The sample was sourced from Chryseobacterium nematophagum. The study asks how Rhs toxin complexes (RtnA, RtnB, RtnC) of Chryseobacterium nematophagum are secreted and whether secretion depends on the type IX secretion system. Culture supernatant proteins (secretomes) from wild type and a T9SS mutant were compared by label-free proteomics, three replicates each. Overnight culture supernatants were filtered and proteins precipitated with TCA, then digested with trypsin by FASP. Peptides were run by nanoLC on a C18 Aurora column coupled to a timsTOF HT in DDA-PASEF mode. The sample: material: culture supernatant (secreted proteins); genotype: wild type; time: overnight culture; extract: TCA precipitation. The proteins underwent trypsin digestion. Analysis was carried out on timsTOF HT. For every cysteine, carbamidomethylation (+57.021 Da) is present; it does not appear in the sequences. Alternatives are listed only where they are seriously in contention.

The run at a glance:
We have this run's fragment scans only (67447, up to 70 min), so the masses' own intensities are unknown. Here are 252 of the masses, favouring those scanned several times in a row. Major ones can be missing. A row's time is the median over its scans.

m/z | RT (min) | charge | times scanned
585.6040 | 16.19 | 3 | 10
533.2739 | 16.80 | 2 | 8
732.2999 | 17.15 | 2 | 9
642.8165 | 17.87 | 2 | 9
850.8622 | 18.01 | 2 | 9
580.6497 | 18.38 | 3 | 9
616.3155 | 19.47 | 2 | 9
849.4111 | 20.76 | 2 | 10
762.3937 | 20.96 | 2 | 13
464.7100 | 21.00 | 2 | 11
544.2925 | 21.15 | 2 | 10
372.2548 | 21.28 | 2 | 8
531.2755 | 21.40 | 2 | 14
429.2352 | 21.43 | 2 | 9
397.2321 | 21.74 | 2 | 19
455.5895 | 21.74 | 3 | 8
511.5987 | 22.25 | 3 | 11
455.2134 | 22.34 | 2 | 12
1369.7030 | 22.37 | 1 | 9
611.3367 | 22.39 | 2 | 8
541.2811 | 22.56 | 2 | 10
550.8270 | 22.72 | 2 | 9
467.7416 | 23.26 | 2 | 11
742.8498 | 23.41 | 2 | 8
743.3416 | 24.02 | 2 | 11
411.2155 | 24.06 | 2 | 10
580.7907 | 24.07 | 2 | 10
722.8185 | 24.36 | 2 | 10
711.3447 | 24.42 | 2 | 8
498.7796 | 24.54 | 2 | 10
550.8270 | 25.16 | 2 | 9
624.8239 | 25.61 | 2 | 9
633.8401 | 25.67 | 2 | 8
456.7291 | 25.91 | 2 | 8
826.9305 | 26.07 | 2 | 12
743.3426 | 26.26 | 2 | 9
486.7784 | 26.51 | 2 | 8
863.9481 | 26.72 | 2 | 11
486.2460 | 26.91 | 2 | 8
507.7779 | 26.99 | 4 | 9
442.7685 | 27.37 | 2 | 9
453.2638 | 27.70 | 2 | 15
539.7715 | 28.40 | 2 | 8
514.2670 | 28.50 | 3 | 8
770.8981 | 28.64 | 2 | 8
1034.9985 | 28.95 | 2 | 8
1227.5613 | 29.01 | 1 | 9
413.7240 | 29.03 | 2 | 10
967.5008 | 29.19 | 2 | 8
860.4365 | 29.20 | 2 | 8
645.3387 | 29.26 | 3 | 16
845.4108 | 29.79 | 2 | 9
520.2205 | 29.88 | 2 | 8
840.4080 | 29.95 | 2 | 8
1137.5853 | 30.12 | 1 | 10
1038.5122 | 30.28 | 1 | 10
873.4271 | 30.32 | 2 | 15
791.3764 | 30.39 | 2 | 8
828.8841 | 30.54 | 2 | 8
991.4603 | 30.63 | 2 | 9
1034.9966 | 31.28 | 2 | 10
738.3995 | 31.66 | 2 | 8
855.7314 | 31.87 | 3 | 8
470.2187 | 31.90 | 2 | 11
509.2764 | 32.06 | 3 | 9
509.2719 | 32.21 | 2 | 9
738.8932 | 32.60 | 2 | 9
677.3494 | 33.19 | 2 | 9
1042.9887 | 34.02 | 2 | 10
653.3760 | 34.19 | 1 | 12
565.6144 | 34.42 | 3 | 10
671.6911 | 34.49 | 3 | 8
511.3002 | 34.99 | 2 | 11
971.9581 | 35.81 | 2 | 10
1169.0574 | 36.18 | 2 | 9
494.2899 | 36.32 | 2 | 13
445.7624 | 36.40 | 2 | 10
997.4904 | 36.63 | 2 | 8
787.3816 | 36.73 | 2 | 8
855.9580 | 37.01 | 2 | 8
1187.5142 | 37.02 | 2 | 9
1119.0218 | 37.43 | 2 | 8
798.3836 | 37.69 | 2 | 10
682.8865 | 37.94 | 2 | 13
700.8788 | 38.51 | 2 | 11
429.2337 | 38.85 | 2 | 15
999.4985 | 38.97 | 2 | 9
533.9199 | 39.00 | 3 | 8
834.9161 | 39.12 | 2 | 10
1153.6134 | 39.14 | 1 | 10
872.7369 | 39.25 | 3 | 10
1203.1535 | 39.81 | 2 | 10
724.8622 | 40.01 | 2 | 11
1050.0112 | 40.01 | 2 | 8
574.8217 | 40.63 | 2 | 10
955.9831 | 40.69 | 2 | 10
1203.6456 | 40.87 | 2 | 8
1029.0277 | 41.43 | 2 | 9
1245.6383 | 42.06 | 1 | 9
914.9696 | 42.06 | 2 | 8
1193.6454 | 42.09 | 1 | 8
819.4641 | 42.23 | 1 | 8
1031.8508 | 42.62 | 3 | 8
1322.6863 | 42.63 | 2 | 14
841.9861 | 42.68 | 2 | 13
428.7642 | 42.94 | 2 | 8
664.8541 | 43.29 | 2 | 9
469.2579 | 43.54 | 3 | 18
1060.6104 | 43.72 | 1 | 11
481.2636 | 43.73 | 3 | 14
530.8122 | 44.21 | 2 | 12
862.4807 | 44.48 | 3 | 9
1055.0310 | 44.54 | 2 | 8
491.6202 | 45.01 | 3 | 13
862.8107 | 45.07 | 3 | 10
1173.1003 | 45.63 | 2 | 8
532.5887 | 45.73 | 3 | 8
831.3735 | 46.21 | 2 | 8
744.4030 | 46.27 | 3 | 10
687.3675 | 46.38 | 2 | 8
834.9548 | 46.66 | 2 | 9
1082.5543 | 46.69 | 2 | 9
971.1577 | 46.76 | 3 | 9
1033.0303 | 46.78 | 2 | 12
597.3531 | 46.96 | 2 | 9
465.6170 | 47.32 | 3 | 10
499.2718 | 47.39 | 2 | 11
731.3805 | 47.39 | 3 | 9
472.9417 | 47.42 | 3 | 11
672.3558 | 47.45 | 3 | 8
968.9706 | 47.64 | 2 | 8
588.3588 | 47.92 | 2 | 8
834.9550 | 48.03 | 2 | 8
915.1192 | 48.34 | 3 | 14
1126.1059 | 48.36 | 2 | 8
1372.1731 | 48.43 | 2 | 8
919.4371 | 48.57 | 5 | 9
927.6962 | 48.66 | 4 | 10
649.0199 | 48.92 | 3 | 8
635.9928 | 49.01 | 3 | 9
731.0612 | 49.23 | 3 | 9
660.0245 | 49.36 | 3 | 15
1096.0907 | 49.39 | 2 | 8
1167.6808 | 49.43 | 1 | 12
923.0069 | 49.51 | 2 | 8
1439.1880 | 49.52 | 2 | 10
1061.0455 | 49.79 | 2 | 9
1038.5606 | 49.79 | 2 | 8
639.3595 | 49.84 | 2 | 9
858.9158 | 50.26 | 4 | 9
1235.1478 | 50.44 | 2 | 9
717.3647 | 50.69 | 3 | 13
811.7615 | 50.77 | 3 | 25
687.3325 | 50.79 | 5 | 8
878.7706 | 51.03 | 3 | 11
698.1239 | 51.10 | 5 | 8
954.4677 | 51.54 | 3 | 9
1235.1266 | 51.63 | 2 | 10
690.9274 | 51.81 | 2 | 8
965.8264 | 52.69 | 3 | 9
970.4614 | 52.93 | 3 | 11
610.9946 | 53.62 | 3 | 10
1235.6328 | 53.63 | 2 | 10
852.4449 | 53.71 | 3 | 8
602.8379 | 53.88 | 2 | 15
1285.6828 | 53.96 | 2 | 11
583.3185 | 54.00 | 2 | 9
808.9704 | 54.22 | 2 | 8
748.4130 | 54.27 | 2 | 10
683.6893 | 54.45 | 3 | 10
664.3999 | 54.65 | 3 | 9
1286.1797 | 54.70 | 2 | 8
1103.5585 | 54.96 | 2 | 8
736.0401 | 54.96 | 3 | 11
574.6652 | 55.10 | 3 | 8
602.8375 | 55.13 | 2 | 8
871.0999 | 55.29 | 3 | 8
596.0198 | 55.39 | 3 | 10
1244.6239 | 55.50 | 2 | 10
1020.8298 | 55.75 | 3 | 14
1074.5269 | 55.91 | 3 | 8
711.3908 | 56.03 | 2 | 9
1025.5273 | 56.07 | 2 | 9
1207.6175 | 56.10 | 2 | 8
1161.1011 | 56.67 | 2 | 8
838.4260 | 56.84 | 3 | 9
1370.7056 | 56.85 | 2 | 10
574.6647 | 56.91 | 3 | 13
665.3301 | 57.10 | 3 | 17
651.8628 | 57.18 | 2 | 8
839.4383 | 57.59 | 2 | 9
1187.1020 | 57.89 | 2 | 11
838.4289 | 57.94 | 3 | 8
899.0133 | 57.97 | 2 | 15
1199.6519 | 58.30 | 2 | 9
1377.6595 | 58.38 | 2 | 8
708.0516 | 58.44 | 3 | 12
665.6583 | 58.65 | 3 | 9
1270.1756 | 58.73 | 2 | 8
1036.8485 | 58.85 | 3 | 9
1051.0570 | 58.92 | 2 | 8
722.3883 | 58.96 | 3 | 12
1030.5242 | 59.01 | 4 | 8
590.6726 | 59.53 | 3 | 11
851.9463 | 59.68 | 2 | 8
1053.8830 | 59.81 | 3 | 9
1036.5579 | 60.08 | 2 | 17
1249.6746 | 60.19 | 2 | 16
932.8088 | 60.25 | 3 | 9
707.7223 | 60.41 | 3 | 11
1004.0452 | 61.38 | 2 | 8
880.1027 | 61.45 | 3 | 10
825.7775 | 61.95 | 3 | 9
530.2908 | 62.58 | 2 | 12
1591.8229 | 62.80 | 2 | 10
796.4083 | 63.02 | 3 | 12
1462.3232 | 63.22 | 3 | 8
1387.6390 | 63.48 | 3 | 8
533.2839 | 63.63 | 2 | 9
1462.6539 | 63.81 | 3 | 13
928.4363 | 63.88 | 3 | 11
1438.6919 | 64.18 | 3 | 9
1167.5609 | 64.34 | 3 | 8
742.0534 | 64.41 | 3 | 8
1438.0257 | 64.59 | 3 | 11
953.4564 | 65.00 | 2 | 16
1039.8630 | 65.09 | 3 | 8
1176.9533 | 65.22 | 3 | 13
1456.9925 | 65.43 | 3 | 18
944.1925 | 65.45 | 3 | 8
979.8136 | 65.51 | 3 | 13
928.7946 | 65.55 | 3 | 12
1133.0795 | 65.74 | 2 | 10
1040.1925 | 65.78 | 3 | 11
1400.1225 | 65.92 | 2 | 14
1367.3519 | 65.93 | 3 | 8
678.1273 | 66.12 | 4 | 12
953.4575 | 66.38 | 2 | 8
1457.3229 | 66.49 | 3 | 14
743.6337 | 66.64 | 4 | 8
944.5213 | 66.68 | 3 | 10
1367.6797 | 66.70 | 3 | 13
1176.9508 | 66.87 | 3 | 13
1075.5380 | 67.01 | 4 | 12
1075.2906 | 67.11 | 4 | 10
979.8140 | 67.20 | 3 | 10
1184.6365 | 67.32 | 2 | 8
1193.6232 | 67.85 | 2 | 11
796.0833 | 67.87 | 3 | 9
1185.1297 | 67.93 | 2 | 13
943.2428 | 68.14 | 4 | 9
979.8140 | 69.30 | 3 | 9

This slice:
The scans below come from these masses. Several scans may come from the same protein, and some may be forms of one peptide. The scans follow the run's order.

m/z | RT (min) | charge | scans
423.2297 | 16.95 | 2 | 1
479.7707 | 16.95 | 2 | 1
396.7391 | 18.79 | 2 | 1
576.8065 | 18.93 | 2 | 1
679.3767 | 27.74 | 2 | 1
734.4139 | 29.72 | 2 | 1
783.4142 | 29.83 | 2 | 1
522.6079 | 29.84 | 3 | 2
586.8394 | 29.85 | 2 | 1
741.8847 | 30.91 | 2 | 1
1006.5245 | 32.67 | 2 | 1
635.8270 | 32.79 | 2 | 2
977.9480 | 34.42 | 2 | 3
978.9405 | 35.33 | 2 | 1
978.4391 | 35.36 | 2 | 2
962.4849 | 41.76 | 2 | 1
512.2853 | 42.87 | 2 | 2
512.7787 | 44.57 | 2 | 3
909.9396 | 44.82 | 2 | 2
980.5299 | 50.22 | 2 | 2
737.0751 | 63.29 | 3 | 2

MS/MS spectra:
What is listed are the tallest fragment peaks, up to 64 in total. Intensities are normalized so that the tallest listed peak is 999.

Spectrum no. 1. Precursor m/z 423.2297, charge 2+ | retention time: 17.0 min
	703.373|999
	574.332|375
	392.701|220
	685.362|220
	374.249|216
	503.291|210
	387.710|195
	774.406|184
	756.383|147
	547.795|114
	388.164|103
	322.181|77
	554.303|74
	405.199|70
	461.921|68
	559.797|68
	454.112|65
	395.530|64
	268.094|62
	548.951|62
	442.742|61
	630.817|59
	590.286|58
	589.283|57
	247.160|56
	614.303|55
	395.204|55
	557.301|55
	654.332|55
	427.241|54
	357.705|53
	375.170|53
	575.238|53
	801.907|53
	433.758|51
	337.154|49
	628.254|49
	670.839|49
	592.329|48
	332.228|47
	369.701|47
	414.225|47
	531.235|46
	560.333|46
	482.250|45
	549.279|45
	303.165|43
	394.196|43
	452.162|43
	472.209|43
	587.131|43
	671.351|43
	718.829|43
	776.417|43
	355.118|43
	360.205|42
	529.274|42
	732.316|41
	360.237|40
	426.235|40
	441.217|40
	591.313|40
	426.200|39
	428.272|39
Interpretation: AAEAEAKR
Confidence in the match: 0.99
Marked peaks: {"y(3)+": 374.249, "y(7)++": 387.710, "precursor-H2O++": 414.225, "b(5)+": 472.209, "y(4)+": 503.291, "y(5)-NH3+": 557.301, "y(5)+": 574.332, "y(6)-H2O+": 685.362, "y(6)+": 703.373, "y(7)+": 774.406}

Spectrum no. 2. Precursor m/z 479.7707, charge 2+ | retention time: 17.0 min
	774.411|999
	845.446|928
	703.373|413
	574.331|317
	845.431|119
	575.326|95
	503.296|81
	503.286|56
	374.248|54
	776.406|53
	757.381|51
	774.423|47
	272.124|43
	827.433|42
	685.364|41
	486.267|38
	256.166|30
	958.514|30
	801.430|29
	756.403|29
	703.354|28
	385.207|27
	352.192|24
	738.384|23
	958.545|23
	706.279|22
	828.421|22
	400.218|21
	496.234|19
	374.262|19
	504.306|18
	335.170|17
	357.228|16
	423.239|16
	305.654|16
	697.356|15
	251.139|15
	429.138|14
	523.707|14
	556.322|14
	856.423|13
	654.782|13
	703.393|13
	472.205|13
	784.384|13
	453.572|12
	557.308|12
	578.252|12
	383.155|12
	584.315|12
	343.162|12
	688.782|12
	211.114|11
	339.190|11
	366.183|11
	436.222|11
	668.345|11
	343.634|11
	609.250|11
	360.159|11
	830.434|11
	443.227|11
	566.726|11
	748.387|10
Compared with scan 1, this peptide measures about 113.08 Da heavier. Recurring here: that scan's y(3)+, y(4)+, y(5)+, y(6)+ and y(7)+.
Interpretation: IAAEAEAKR
Confidence in the match: 0.99
Marked peaks: {"b(3)+": 256.166, "int. AAE": 272.124, "int. AAEA": 343.162, "y(6)++": 352.192, "y(3)-NH3+": 357.228, "y(3)+": 374.248, "b(4)+": 385.207, "int. AEAK": 400.218, "y(4)-NH3+": 486.267, "y(4)+": 503.296, "y(5)-H2O+": 556.322, "y(5)-NH3+": 557.308, "y(5)+": 574.331, "y(6)-H2O+": 685.364, "y(6)+": 703.373, "y(7)-H2O+": 756.403, "y(7)-NH3+": 757.381, "y(7)+": 774.411, "y(8)-H2O+": 827.433, "y(8)-NH3+": 828.421, "y(8)+": 845.446}

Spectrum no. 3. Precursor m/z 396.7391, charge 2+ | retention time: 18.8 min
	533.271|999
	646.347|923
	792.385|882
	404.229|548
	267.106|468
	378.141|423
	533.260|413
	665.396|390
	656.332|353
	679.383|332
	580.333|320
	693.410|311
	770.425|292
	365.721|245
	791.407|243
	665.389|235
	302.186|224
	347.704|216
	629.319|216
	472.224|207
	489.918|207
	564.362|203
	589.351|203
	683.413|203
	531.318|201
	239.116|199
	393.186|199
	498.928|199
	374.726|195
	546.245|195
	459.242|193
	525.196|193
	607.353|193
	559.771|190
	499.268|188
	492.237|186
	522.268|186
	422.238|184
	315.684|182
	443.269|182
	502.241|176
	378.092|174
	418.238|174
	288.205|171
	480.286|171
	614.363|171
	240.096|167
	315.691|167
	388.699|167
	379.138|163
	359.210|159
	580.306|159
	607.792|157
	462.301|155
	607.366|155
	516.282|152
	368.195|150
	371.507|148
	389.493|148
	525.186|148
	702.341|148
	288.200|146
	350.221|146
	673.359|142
Interpretation: none found

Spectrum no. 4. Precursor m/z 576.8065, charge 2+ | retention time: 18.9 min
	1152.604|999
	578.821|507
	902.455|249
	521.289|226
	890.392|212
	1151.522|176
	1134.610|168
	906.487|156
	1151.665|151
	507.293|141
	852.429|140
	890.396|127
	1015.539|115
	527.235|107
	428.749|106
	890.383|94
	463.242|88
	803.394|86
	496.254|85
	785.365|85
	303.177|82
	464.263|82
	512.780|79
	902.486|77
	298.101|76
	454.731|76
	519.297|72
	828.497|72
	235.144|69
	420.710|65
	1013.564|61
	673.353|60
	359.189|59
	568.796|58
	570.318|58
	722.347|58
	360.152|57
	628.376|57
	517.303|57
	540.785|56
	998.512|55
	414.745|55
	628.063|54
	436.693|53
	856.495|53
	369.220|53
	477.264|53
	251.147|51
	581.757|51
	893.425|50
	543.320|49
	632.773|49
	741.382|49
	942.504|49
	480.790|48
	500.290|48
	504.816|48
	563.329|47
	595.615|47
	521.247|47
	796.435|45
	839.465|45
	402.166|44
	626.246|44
Interpretation: HIVEENNGIK
Confidence in the match: 0.90
Marked peaks: {"b(2)+": 251.147, "b(6)+": 722.347, "y(7)-H2O+": 785.365, "y(7)+": 803.394, "b(8)+": 893.425, "y(8)+": 902.455, "y(9)-NH3+": 998.512, "y(9)+": 1015.539, "precursor+": 1152.604}

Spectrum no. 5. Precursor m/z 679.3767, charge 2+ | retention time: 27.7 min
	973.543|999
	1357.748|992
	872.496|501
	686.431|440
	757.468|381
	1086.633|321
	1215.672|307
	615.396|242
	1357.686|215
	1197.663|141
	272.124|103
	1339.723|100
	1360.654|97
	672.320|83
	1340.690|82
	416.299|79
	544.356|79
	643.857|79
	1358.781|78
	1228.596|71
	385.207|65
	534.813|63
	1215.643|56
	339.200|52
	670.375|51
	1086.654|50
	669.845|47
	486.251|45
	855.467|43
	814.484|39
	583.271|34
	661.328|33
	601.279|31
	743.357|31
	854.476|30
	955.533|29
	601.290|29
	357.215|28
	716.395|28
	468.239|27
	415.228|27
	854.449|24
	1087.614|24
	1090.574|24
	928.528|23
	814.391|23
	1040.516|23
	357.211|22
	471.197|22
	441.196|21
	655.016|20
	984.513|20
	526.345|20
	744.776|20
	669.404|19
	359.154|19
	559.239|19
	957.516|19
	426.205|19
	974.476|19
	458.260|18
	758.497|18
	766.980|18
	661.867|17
Interpretation: AAEITDAAAQIKR
Confidence in the match: 0.99
Marked peaks: {"b(3)+": 272.124, "a(4)+": 357.215, "int. TDAA": 359.154, "b(4)+": 385.207, "y(3)+": 416.299, "a(5)+": 458.260, "b(5)+": 486.251, "y(4)-H2O+": 526.345, "y(10)-H2O++": 534.813, "y(4)+": 544.356, "b(6)-H2O+": 583.271, "b(6)+": 601.279, "y(5)+": 615.396, "y(12)++": 643.857, "y(6)-NH3+": 669.404, "precursor-H2O++": 670.375, "b(7)+": 672.320, "y(6)+": 686.431, "b(8)+": 743.357, "y(7)+": 757.468, "b(9)+": 814.391, "y(8)-NH3+": 855.467, "y(8)+": 872.496, "y(9)-H2O+": 955.533, "y(9)+": 973.543, "y(10)+": 1086.633, "y(11)-H2O+": 1197.663, "y(11)+": 1215.672, "precursor+": 1357.748}

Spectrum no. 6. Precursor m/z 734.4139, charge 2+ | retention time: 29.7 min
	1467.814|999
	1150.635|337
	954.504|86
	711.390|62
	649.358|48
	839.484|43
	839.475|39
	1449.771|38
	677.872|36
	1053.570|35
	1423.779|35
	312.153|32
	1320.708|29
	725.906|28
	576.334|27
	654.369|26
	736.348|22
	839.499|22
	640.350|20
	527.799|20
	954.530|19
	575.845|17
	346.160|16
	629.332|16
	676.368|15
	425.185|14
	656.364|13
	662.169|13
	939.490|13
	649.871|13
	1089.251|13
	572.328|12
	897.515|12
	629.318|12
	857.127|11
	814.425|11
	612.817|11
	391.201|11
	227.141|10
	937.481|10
Interpretation: LGFPVDKGQITHR
Confidence in the match: 0.99
Marked peaks: {"b(6)+": 629.332, "y(11)-H2O++": 640.350, "y(11)++": 649.358, "y(5)+": 654.369, "y(12)++": 677.872, "y(6)+": 711.390, "y(7)+": 839.484, "y(8)-NH3+": 937.481, "y(8)+": 954.504, "y(9)+": 1053.570, "y(10)+": 1150.635, "precursor+": 1467.814}

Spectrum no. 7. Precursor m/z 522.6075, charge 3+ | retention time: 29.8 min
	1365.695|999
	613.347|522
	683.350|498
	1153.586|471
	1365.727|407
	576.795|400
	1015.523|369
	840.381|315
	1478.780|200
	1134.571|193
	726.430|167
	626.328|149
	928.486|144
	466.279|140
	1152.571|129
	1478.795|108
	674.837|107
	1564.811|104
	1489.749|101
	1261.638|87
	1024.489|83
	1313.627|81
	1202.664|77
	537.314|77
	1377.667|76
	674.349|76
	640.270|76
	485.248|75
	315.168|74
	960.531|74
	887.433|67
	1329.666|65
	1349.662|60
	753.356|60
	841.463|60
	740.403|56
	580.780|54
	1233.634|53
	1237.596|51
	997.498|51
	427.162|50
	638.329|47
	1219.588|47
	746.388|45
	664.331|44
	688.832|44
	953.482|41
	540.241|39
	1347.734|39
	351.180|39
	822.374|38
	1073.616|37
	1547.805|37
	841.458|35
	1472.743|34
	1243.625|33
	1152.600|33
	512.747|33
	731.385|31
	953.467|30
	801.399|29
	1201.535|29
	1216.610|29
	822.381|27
Interpretation: SINVHSSDIFYRK
Confidence in the match: 0.99
Marked peaks: {"b(3)+": 315.168, "int. NVH": 351.180, "y(3)+": 466.279, "y(9)++": 576.795, "y(4)+": 613.347, "y(10)++": 626.328, "b(6)+": 638.329, "y(11)-H2O++": 674.349, "y(11)-NH3++": 674.837, "y(11)++": 683.350, "y(5)+": 726.430, "y(12)-NH3++": 731.385, "b(8)-H2O+": 822.374, "b(8)+": 840.381, "y(6)+": 841.458, "y(7)+": 928.486, "b(9)+": 953.467, "y(8)+": 1015.523, "y(9)-H2O+": 1134.571, "y(9)+": 1152.571, "y(10)-H2O+": 1233.634, "y(11)+": 1365.695, "y(12)+": 1478.780}

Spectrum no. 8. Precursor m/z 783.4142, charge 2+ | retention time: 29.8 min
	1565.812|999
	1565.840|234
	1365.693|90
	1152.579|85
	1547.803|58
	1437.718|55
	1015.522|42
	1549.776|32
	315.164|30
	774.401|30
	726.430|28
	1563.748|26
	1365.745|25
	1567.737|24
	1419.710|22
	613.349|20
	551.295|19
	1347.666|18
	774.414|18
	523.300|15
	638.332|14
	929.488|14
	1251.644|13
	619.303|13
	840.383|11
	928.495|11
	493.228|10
The same neutral mass as scan 7, in a different charge state and at about the same time. Shared peaks include that scan's b(6)+, b(8)+, y(4)+, y(5)+, y(7)+, y(8)+, y(9)+ and y(11)+.
Interpretation: SINVHSSDIFYRK
Confidence in the match: 0.99
Marked peaks: {"b(3)+": 315.164, "a(5)+": 523.300, "b(5)+": 551.295, "y(4)+": 613.349, "b(6)+": 638.332, "y(5)+": 726.430, "precursor-H2O++": 774.401, "b(8)+": 840.383, "y(7)+": 928.495, "y(8)+": 1015.522, "y(9)+": 1152.579, "y(10)+": 1251.644, "y(11)-H2O+": 1347.666, "y(11)+": 1365.693, "b(12)+": 1419.710, "precursor+": 1565.812}

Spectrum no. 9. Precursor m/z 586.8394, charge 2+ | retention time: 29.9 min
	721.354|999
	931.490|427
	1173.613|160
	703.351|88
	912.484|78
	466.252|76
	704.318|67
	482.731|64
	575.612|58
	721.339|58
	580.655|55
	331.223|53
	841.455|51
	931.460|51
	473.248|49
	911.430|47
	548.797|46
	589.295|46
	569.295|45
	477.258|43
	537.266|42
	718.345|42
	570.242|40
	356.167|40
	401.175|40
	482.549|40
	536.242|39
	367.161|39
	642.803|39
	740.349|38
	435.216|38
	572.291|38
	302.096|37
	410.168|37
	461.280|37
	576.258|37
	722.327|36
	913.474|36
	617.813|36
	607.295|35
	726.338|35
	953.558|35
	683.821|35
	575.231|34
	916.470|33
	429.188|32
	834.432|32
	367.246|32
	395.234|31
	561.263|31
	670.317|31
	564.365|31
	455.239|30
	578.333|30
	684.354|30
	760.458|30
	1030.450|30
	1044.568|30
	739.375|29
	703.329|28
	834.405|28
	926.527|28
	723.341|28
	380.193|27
Interpretation: LKPIPSFNEK
Confidence in the match: 0.90
Marked peaks: {"y(8)++": 466.252, "y(4)+": 537.266, "precursor-NH3++": 578.333, "y(6)-H2O+": 703.351, "y(6)-NH3+": 704.318, "y(6)+": 721.354, "y(7)+": 834.432, "y(8)-H2O+": 913.474, "y(8)+": 931.490}

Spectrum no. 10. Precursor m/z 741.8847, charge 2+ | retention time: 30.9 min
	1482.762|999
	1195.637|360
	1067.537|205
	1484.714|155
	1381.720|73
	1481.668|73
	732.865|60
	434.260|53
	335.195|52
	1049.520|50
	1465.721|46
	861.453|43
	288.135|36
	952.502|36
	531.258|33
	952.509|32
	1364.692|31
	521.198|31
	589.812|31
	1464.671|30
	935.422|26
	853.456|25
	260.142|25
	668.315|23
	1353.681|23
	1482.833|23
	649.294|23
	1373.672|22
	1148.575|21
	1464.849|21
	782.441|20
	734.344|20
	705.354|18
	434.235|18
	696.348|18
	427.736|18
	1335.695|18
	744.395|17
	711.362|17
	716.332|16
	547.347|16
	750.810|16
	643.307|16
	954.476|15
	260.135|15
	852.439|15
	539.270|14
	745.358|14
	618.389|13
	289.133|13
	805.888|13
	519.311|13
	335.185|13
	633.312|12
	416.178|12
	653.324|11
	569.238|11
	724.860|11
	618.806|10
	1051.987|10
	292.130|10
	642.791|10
Interpretation: TWKN(deam)GNYALVSTK
Confidence in the match: 0.99
Marked peaks: {"a(2)+": 260.142, "b(2)+": 288.135, "y(3)+": 335.195, "y(4)+": 434.260, "b(4)+": 531.258, "y(5)+": 547.347, "y(11)-NH3++": 589.812, "y(6)+": 618.389, "precursor-H2O++": 732.865, "y(9)+": 952.509, "b(9)+": 1049.520, "y(10)+": 1067.537, "b(10)+": 1148.575, "y(11)+": 1195.637, "y(12)-NH3+": 1364.692, "y(12)+": 1381.720, "precursor+": 1482.762}

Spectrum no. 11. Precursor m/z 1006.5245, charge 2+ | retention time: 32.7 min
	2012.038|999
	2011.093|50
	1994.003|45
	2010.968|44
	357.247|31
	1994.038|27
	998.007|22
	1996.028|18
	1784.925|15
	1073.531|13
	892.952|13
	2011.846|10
Interpretation: NLTKENEKDSVFSYPIK
Confidence in the match: 0.60
Runners-up: another sequence or form (confidence 0.40)
Marked peaks: {"y(3)+": 357.247, "y(15)++": 892.952, "precursor-NH3++": 998.007, "y(15)+": 1784.925, "precursor+": 2012.038}

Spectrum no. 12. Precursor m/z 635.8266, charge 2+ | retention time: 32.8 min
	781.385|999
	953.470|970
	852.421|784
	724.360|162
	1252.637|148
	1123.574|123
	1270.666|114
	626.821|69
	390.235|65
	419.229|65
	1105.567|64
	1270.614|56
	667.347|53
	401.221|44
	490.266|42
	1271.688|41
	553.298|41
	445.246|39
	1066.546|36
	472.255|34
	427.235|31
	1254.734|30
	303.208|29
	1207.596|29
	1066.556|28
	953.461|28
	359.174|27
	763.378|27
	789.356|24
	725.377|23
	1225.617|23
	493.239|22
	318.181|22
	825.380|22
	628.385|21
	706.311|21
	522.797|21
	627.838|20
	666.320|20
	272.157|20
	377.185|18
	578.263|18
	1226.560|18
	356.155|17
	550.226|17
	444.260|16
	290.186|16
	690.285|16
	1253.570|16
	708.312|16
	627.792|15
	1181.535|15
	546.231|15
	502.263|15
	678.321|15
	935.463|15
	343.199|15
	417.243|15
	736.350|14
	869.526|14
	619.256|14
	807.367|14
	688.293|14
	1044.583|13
Interpretation: FGITAGGNYSGVK
Confidence in the match: 0.99
Marked peaks: {"a(3)+": 290.186, "b(3)+": 318.181, "int. GITA": 343.199, "y(4)+": 390.235, "b(4)-H2O+": 401.221, "b(4)+": 419.229, "b(5)-H2O+": 472.255, "b(5)+": 490.266, "y(5)+": 553.298, "precursor-H2O++": 626.821, "y(6)+": 667.347, "y(7)+": 724.360, "y(8)-H2O+": 763.378, "y(8)+": 781.385, "y(9)+": 852.421, "y(10)-H2O+": 935.463, "y(10)+": 953.470, "y(11)+": 1066.556, "y(12)-H2O+": 1105.567, "y(12)+": 1123.574}

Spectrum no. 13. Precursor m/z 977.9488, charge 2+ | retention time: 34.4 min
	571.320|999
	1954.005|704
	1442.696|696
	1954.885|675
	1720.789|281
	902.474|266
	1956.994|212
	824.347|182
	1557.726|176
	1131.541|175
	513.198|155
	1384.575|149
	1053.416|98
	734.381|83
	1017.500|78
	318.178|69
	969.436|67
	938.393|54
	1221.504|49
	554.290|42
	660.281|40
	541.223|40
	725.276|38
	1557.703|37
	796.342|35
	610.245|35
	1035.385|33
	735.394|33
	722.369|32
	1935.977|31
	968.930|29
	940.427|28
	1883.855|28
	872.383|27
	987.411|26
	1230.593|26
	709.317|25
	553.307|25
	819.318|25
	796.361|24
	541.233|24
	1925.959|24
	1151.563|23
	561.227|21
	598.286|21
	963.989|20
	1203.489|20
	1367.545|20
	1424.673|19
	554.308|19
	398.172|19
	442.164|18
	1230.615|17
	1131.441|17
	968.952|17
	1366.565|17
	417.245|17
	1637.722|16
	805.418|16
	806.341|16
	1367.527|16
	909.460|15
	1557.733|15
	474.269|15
Interpretation: AYYDPDVNDPAYPGVNGK
Confidence in the match: 0.99
Marked peaks: {"y(3)+": 318.178, "b(3)+": 398.172, "y(4)+": 417.245, "int. YYD": 442.164, "y(5)+": 474.269, "b(4)+": 513.198, "int. PDVND": 541.223, "y(6)-NH3+": 554.290, "y(6)+": 571.320, "b(5)+": 610.245, "b(6)+": 725.276, "y(7)+": 734.381, "y(8)+": 805.418, "b(7)-H2O+": 806.341, "b(7)+": 824.347, "y(9)+": 902.474, "b(8)+": 938.393, "precursor-H2O++": 968.930, "precursor-NH3++": 969.436, "y(10)+": 1017.500, "b(9)+": 1053.416, "y(11)+": 1131.541, "b(11)-H2O+": 1203.489, "b(11)+": 1221.504, "y(12)+": 1230.615, "b(12)-H2O+": 1366.565, "b(12)-NH3+": 1367.545, "b(12)+": 1384.575, "y(14)-H2O+": 1424.673, "y(14)+": 1442.696, "y(15)+": 1557.726, "b(15)+": 1637.722, "y(16)+": 1720.789, "y(17)+": 1883.855, "precursor+": 1954.885}

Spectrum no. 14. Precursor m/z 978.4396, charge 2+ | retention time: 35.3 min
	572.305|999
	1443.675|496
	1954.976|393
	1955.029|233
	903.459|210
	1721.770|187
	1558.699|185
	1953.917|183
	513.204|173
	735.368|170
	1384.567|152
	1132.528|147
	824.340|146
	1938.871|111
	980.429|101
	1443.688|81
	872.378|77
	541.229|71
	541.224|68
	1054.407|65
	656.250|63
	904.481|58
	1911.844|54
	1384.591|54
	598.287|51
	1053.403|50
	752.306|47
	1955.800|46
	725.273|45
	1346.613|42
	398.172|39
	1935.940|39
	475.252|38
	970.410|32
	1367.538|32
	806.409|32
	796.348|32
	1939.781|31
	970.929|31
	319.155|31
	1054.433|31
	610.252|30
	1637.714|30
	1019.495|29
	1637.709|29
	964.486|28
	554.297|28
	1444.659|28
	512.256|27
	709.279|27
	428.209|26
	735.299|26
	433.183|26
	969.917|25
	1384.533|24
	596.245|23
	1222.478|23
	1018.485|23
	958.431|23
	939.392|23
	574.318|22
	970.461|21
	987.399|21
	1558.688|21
Against scan 13, the neutral mass is about 0.98 Da heavier. The peaks in common include that scan's b(3)+, b(4)+, b(5)+, b(6)+, b(7)+, b(9)+, b(12)+ and b(15)+. Moved by the same mass: scan 13's y(5)+ to 475.252, y(6)+ to 572.305, y(7)+ to 735.368, y(8)+ to 806.409, y(9)+ to 903.459.
Interpretation: AYYDPDVNDPAYPGVN(deam)GK
Confidence in the match: 0.95
Marked peaks: {"b(3)+": 398.172, "y(5)+": 475.252, "b(4)+": 513.204, "int. PDVND": 541.224, "y(6)+": 572.305, "b(5)+": 610.252, "b(6)+": 725.273, "y(7)+": 735.368, "a(7)+": 796.348, "y(8)+": 806.409, "b(7)+": 824.340, "y(9)+": 903.459, "precursor-NH3++": 969.917, "y(10)+": 1018.485, "y(10)+ M+1": 1019.495, "b(9)+": 1053.403, "b(9)+ M+1": 1054.407, "y(11)+": 1132.528, "y(13)+": 1346.613, "b(12)-NH3+": 1367.538, "b(12)+": 1384.567, "y(14)+": 1443.675, "y(15)+": 1558.699, "b(15)+": 1637.714, "y(16)+": 1721.770}

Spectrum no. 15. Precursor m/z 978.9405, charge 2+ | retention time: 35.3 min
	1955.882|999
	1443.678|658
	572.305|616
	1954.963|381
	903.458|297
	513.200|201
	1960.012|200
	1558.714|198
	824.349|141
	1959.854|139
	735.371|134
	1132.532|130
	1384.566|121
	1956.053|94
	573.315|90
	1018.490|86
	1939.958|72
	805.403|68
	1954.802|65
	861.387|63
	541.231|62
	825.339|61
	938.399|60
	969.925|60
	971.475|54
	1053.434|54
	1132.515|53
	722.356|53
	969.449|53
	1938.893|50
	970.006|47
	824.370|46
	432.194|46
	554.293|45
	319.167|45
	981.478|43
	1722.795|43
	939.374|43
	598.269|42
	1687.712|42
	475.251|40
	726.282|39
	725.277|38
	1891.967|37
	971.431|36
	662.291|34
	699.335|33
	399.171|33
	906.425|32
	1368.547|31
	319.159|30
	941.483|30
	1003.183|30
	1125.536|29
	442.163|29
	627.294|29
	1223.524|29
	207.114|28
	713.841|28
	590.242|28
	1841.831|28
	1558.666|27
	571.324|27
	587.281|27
Interpretation: AYYDPDVNDPAYPGVN(deam)GK via the M+1 peak
Confidence in the match: 0.90
Marked peaks: {"a(2)+": 207.114, "y(3)+": 319.159, "int. YYD": 442.163, "y(5)+": 475.251, "b(4)+": 513.200, "y(6)+": 572.305, "b(6)+": 725.277, "b(6)+ M+1": 726.282, "y(7)+": 735.371, "b(7)+": 824.349, "y(16)++": 861.387, "y(9)+": 903.458, "b(8)+": 938.399, "precursor-H2O++": 969.449, "precursor-NH3++": 969.925, "y(10)+": 1018.490, "b(9)+": 1053.434, "y(11)+": 1132.532, "b(12)+": 1384.566, "y(14)+": 1443.678, "y(15)+": 1558.714, "precursor+": 1955.882}

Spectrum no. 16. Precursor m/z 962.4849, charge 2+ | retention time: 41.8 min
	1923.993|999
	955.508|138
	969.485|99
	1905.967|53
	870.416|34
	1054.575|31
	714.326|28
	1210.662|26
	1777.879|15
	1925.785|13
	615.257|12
Interpretation: unassigned

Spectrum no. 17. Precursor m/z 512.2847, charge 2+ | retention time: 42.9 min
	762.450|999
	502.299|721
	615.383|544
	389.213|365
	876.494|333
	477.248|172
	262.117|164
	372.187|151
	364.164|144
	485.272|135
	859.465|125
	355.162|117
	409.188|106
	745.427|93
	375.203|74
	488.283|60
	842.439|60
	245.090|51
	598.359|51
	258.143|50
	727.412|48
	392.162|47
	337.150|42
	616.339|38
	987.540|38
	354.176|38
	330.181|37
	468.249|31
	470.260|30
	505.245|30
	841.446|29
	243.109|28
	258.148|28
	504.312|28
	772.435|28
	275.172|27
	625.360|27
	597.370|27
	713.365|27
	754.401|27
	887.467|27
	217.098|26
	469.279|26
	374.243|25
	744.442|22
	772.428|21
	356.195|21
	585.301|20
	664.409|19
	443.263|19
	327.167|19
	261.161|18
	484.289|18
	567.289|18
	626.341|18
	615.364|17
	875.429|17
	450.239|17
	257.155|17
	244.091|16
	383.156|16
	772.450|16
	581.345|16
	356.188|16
Interpretation: FNFLLNQK
Confidence in the match: 0.99
Marked peaks: {"int. NQ": 243.109, "b(2)-NH3+": 245.090, "y(2)-NH3+": 258.143, "int. FL": 261.161, "b(2)+": 262.117, "y(2)+": 275.172, "int. LNQ": 356.195, "y(3)-NH3+": 372.187, "int. FLL": 374.243, "int. NFL": 375.203, "y(3)+": 389.213, "b(3)-NH3+": 392.162, "b(3)+": 409.188, "int. LLNQ": 469.279, "y(4)-H2O+": 484.289, "y(4)-NH3+": 485.272, "int. NFLL": 488.283, "y(4)+": 502.299, "b(4)-NH3+": 505.245, "y(5)-NH3+": 598.359, "y(5)+": 615.383, "y(6)-NH3+": 745.427, "y(6)+": 762.450, "y(7)-NH3+": 859.465, "y(7)+": 876.494}

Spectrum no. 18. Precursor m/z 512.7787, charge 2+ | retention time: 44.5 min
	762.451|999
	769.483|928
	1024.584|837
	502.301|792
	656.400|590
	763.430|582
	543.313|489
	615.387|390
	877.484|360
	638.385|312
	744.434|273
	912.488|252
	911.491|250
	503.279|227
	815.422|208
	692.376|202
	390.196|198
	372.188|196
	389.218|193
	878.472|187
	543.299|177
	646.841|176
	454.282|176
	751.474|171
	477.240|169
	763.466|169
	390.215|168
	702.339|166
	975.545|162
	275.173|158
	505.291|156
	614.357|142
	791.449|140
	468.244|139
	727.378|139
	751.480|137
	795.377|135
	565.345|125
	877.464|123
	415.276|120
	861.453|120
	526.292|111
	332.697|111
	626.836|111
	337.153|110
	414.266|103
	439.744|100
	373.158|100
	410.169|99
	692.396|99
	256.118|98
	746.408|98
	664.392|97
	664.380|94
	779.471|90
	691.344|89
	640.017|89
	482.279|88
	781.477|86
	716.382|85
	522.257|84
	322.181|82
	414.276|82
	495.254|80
Against scan 17, this peptide measures about 0.99 Da heavier. The peaks in common include scan 17's y(2)+, y(3)+, y(4)+, y(5)+ and y(6)+. Moved by the same mass: that scan's b(3)+ to 410.169, y(7)+ to 877.484.
Interpretation: FN(deam)FLLNQK
Confidence in the match: 0.99
Marked peaks: {"y(2)+": 275.173, "y(3)-NH3+": 372.188, "y(3)+": 389.218, "b(3)+": 410.169, "y(4)+": 502.301, "y(5)+": 615.387, "y(6)+": 762.451, "y(7)+": 877.484}

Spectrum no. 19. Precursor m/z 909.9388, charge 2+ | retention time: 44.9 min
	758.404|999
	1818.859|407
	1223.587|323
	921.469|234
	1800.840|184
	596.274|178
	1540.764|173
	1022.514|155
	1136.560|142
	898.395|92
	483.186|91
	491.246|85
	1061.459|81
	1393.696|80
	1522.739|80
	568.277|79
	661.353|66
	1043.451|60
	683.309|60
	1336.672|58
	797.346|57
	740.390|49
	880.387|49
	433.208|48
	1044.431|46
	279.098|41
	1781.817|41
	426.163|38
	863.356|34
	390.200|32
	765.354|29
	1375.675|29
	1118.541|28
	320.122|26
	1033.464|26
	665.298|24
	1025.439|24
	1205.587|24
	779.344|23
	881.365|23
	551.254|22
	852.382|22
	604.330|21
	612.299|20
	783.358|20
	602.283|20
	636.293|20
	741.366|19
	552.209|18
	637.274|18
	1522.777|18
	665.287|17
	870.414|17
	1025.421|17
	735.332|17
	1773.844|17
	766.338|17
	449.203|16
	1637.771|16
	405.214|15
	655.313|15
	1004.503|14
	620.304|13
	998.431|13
Interpretation: YDFGLSNTYPGLTNEK
Confidence in the match: 0.99
Marked peaks: {"b(2)+": 279.098, "int. DFG": 320.122, "y(3)+": 390.200, "int. FGLS": 405.214, "b(3)+": 426.163, "int. DFGL": 433.208, "b(4)+": 483.186, "y(4)+": 491.246, "a(5)+": 568.277, "b(5)+": 596.274, "y(5)+": 604.330, "y(11)++": 612.299, "a(6)+": 655.313, "y(6)+": 661.353, "b(6)-H2O+": 665.298, "b(6)+": 683.309, "y(7)-H2O+": 740.390, "y(7)+": 758.404, "b(7)+": 797.346, "b(8)-H2O+": 880.387, "b(8)-NH3+": 881.365, "b(8)+": 898.395, "y(8)+": 921.469, "y(9)-H2O+": 1004.503, "y(9)+": 1022.514, "a(9)+": 1033.464, "b(9)-H2O+": 1043.451, "b(9)-NH3+": 1044.431, "b(9)+": 1061.459, "y(10)-H2O+": 1118.541, "y(10)+": 1136.560, "y(11)-H2O+": 1205.587, "y(11)+": 1223.587, "y(12)+": 1336.672, "y(13)-H2O+": 1375.675, "y(13)+": 1393.696, "y(14)+": 1540.764, "y(15)-H2O+": 1637.771, "precursor+": 1818.859}

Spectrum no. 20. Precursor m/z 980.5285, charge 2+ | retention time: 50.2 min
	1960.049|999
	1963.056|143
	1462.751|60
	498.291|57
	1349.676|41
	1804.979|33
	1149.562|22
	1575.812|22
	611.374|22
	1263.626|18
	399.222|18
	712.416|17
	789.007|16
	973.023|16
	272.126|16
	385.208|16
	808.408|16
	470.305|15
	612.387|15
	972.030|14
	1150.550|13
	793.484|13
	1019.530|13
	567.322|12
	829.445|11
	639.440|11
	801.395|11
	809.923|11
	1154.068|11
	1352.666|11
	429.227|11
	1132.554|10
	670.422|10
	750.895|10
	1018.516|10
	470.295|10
Interpretation: VGDLIISLMDSNNKDVVK
Confidence in the match: 0.90
Marked peaks: {"b(3)+": 272.126, "b(4)+": 385.208, "a(5)+": 470.295, "b(5)+": 498.291, "b(6)+": 611.374, "b(14)++": 750.895, "b(8)-H2O+": 793.484, "b(15)++": 808.408, "precursor-NH3++": 972.030, "y(9)+": 1018.516, "y(10)+": 1149.562, "y(12)+": 1349.676, "y(13)+": 1462.751, "y(14)+": 1575.812, "precursor+": 1960.049}

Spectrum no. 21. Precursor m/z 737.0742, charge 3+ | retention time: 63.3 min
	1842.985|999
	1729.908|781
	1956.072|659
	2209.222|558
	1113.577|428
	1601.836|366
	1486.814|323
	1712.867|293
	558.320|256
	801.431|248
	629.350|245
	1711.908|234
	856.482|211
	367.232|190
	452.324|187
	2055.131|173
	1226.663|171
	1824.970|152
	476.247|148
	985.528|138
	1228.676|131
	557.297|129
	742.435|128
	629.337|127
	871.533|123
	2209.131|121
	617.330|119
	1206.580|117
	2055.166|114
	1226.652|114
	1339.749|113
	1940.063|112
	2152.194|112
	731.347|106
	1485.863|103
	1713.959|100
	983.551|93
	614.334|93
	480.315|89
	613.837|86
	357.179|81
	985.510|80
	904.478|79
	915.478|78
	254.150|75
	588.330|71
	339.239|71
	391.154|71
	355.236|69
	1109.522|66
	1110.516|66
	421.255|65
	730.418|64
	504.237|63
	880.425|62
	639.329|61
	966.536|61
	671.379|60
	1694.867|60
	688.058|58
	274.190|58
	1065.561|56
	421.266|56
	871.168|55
Interpretation: GPVLLQDFILQENLAHFVR
Confidence in the match: 0.99
Marked peaks: {"b(3)+": 254.150, "y(2)+": 274.190, "a(4)+": 339.239, "int. LLQ": 355.236, "int. LQD": 357.179, "b(4)+": 367.232, "y(3)+": 421.255, "a(5)+": 452.324, "b(5)+": 480.315, "y(9)++": 557.297, "y(4)+": 558.320, "y(10)++": 613.837, "y(10)++ M+1": 614.334, "y(5)+": 629.350, "y(6)+": 742.435, "y(13)++": 801.431, "y(7)+": 856.482, "b(9)-NH3+": 966.536, "b(9)+": 983.551, "y(8)+": 985.528, "y(9)+": 1113.577, "y(10)+": 1226.663, "y(11)+": 1339.749, "y(12)+": 1486.814, "y(13)+": 1601.836, "y(14)-H2O+": 1711.908, "y(14)-NH3+": 1712.867, "y(14)+": 1729.908, "y(15)-H2O+": 1824.970, "y(15)+": 1842.985, "y(16)+": 1956.072, "y(17)+": 2055.131, "y(18)+": 2152.194, "precursor+": 2209.222}

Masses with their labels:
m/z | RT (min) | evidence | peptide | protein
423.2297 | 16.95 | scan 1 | AAEAEAKR | Peptidase M23 (A0A3M7LFY4)
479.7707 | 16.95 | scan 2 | IAAEAEAKR | Peptidase M23 (A0A3M7LFY4)
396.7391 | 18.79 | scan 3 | not assigned | -
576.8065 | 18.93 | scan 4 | HIVEENNGIK | Peptidase M23 (A0A3M7LFY4)
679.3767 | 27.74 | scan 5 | AAEITDAAAQIKR | Peptidase M23 (A0A3M7LFY4)
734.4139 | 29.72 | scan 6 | LGFPVDKGQITHR | Peptidase M23 (A0A3M7LFY4)
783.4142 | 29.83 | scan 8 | SINVHSSDIFYRK | deoD
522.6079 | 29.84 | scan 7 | SINVHSSDIFYRK | deoD
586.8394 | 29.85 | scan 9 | LKPIPSFNEK | Uncharacterized protein (A0A3M7L9Q6)
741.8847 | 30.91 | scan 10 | TWKN(deam)GNYALVSTK | Uncharacterized protein (A0A3M7L968)
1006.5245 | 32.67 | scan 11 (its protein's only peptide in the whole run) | NLTKENEKDSVFSYPIK (uncertain) | F0F1 ATP synthase subunit epsilon (A0A3M7THW5), if the peptide is right (rests on one peptide)
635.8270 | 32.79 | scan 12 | FGITAGGNYSGVK | PorT family protein (A0A3M7L980)
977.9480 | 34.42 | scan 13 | AYYDPDVNDPAYPGVNGK | PorT family protein (A0A3M7L980)
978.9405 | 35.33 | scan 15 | AYYDPDVNDPAYPGVN(deam)GK via the M+1 peak | PorT family protein (A0A3M7L980)
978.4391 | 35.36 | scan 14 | AYYDPDVNDPAYPGVN(deam)GK | PorT family protein (A0A3M7L980)
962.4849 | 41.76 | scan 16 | not assigned | -
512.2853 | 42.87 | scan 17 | FNFLLNQK | PorT family protein (A0A3M7L980)
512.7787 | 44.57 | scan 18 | FN(deam)FLLNQK | PorT family protein (A0A3M7L980)
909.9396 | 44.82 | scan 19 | YDFGLSNTYPGLTNEK | PorT family protein (A0A3M7L980)
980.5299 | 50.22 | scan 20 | VGDLIISLMDSNNKDVVK | Uncharacterized protein (A0A3M7L9Q6)
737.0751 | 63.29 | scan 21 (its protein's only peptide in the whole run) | GPVLLQDFILQENLAHFVR | Catalase (A0A3M7LCY5) (rests on one peptide)

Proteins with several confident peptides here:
- Scans 1, 2, 4, 5 and 6: 5 peptides of Peptidase M23 (D1632_04430, A0A3M7LFY4). These scans cover residues 153-165, 286-294, 393-405 and 416-425 of its 518 residues.
- Scans 9 and 20: 2 peptides of Uncharacterized protein (D1632_17985, A0A3M7L9Q6). These scans cover residues 89-98 and 102-119 of its 181 residues.
- Scans 12, 13, 14, 15, 17, 18 and 19: 4 peptides of PorT family protein (D1632_06770, A0A3M7L980). These scans cover residues 27-39, 127-134, 143-160 and 186-201 of its 222 residues.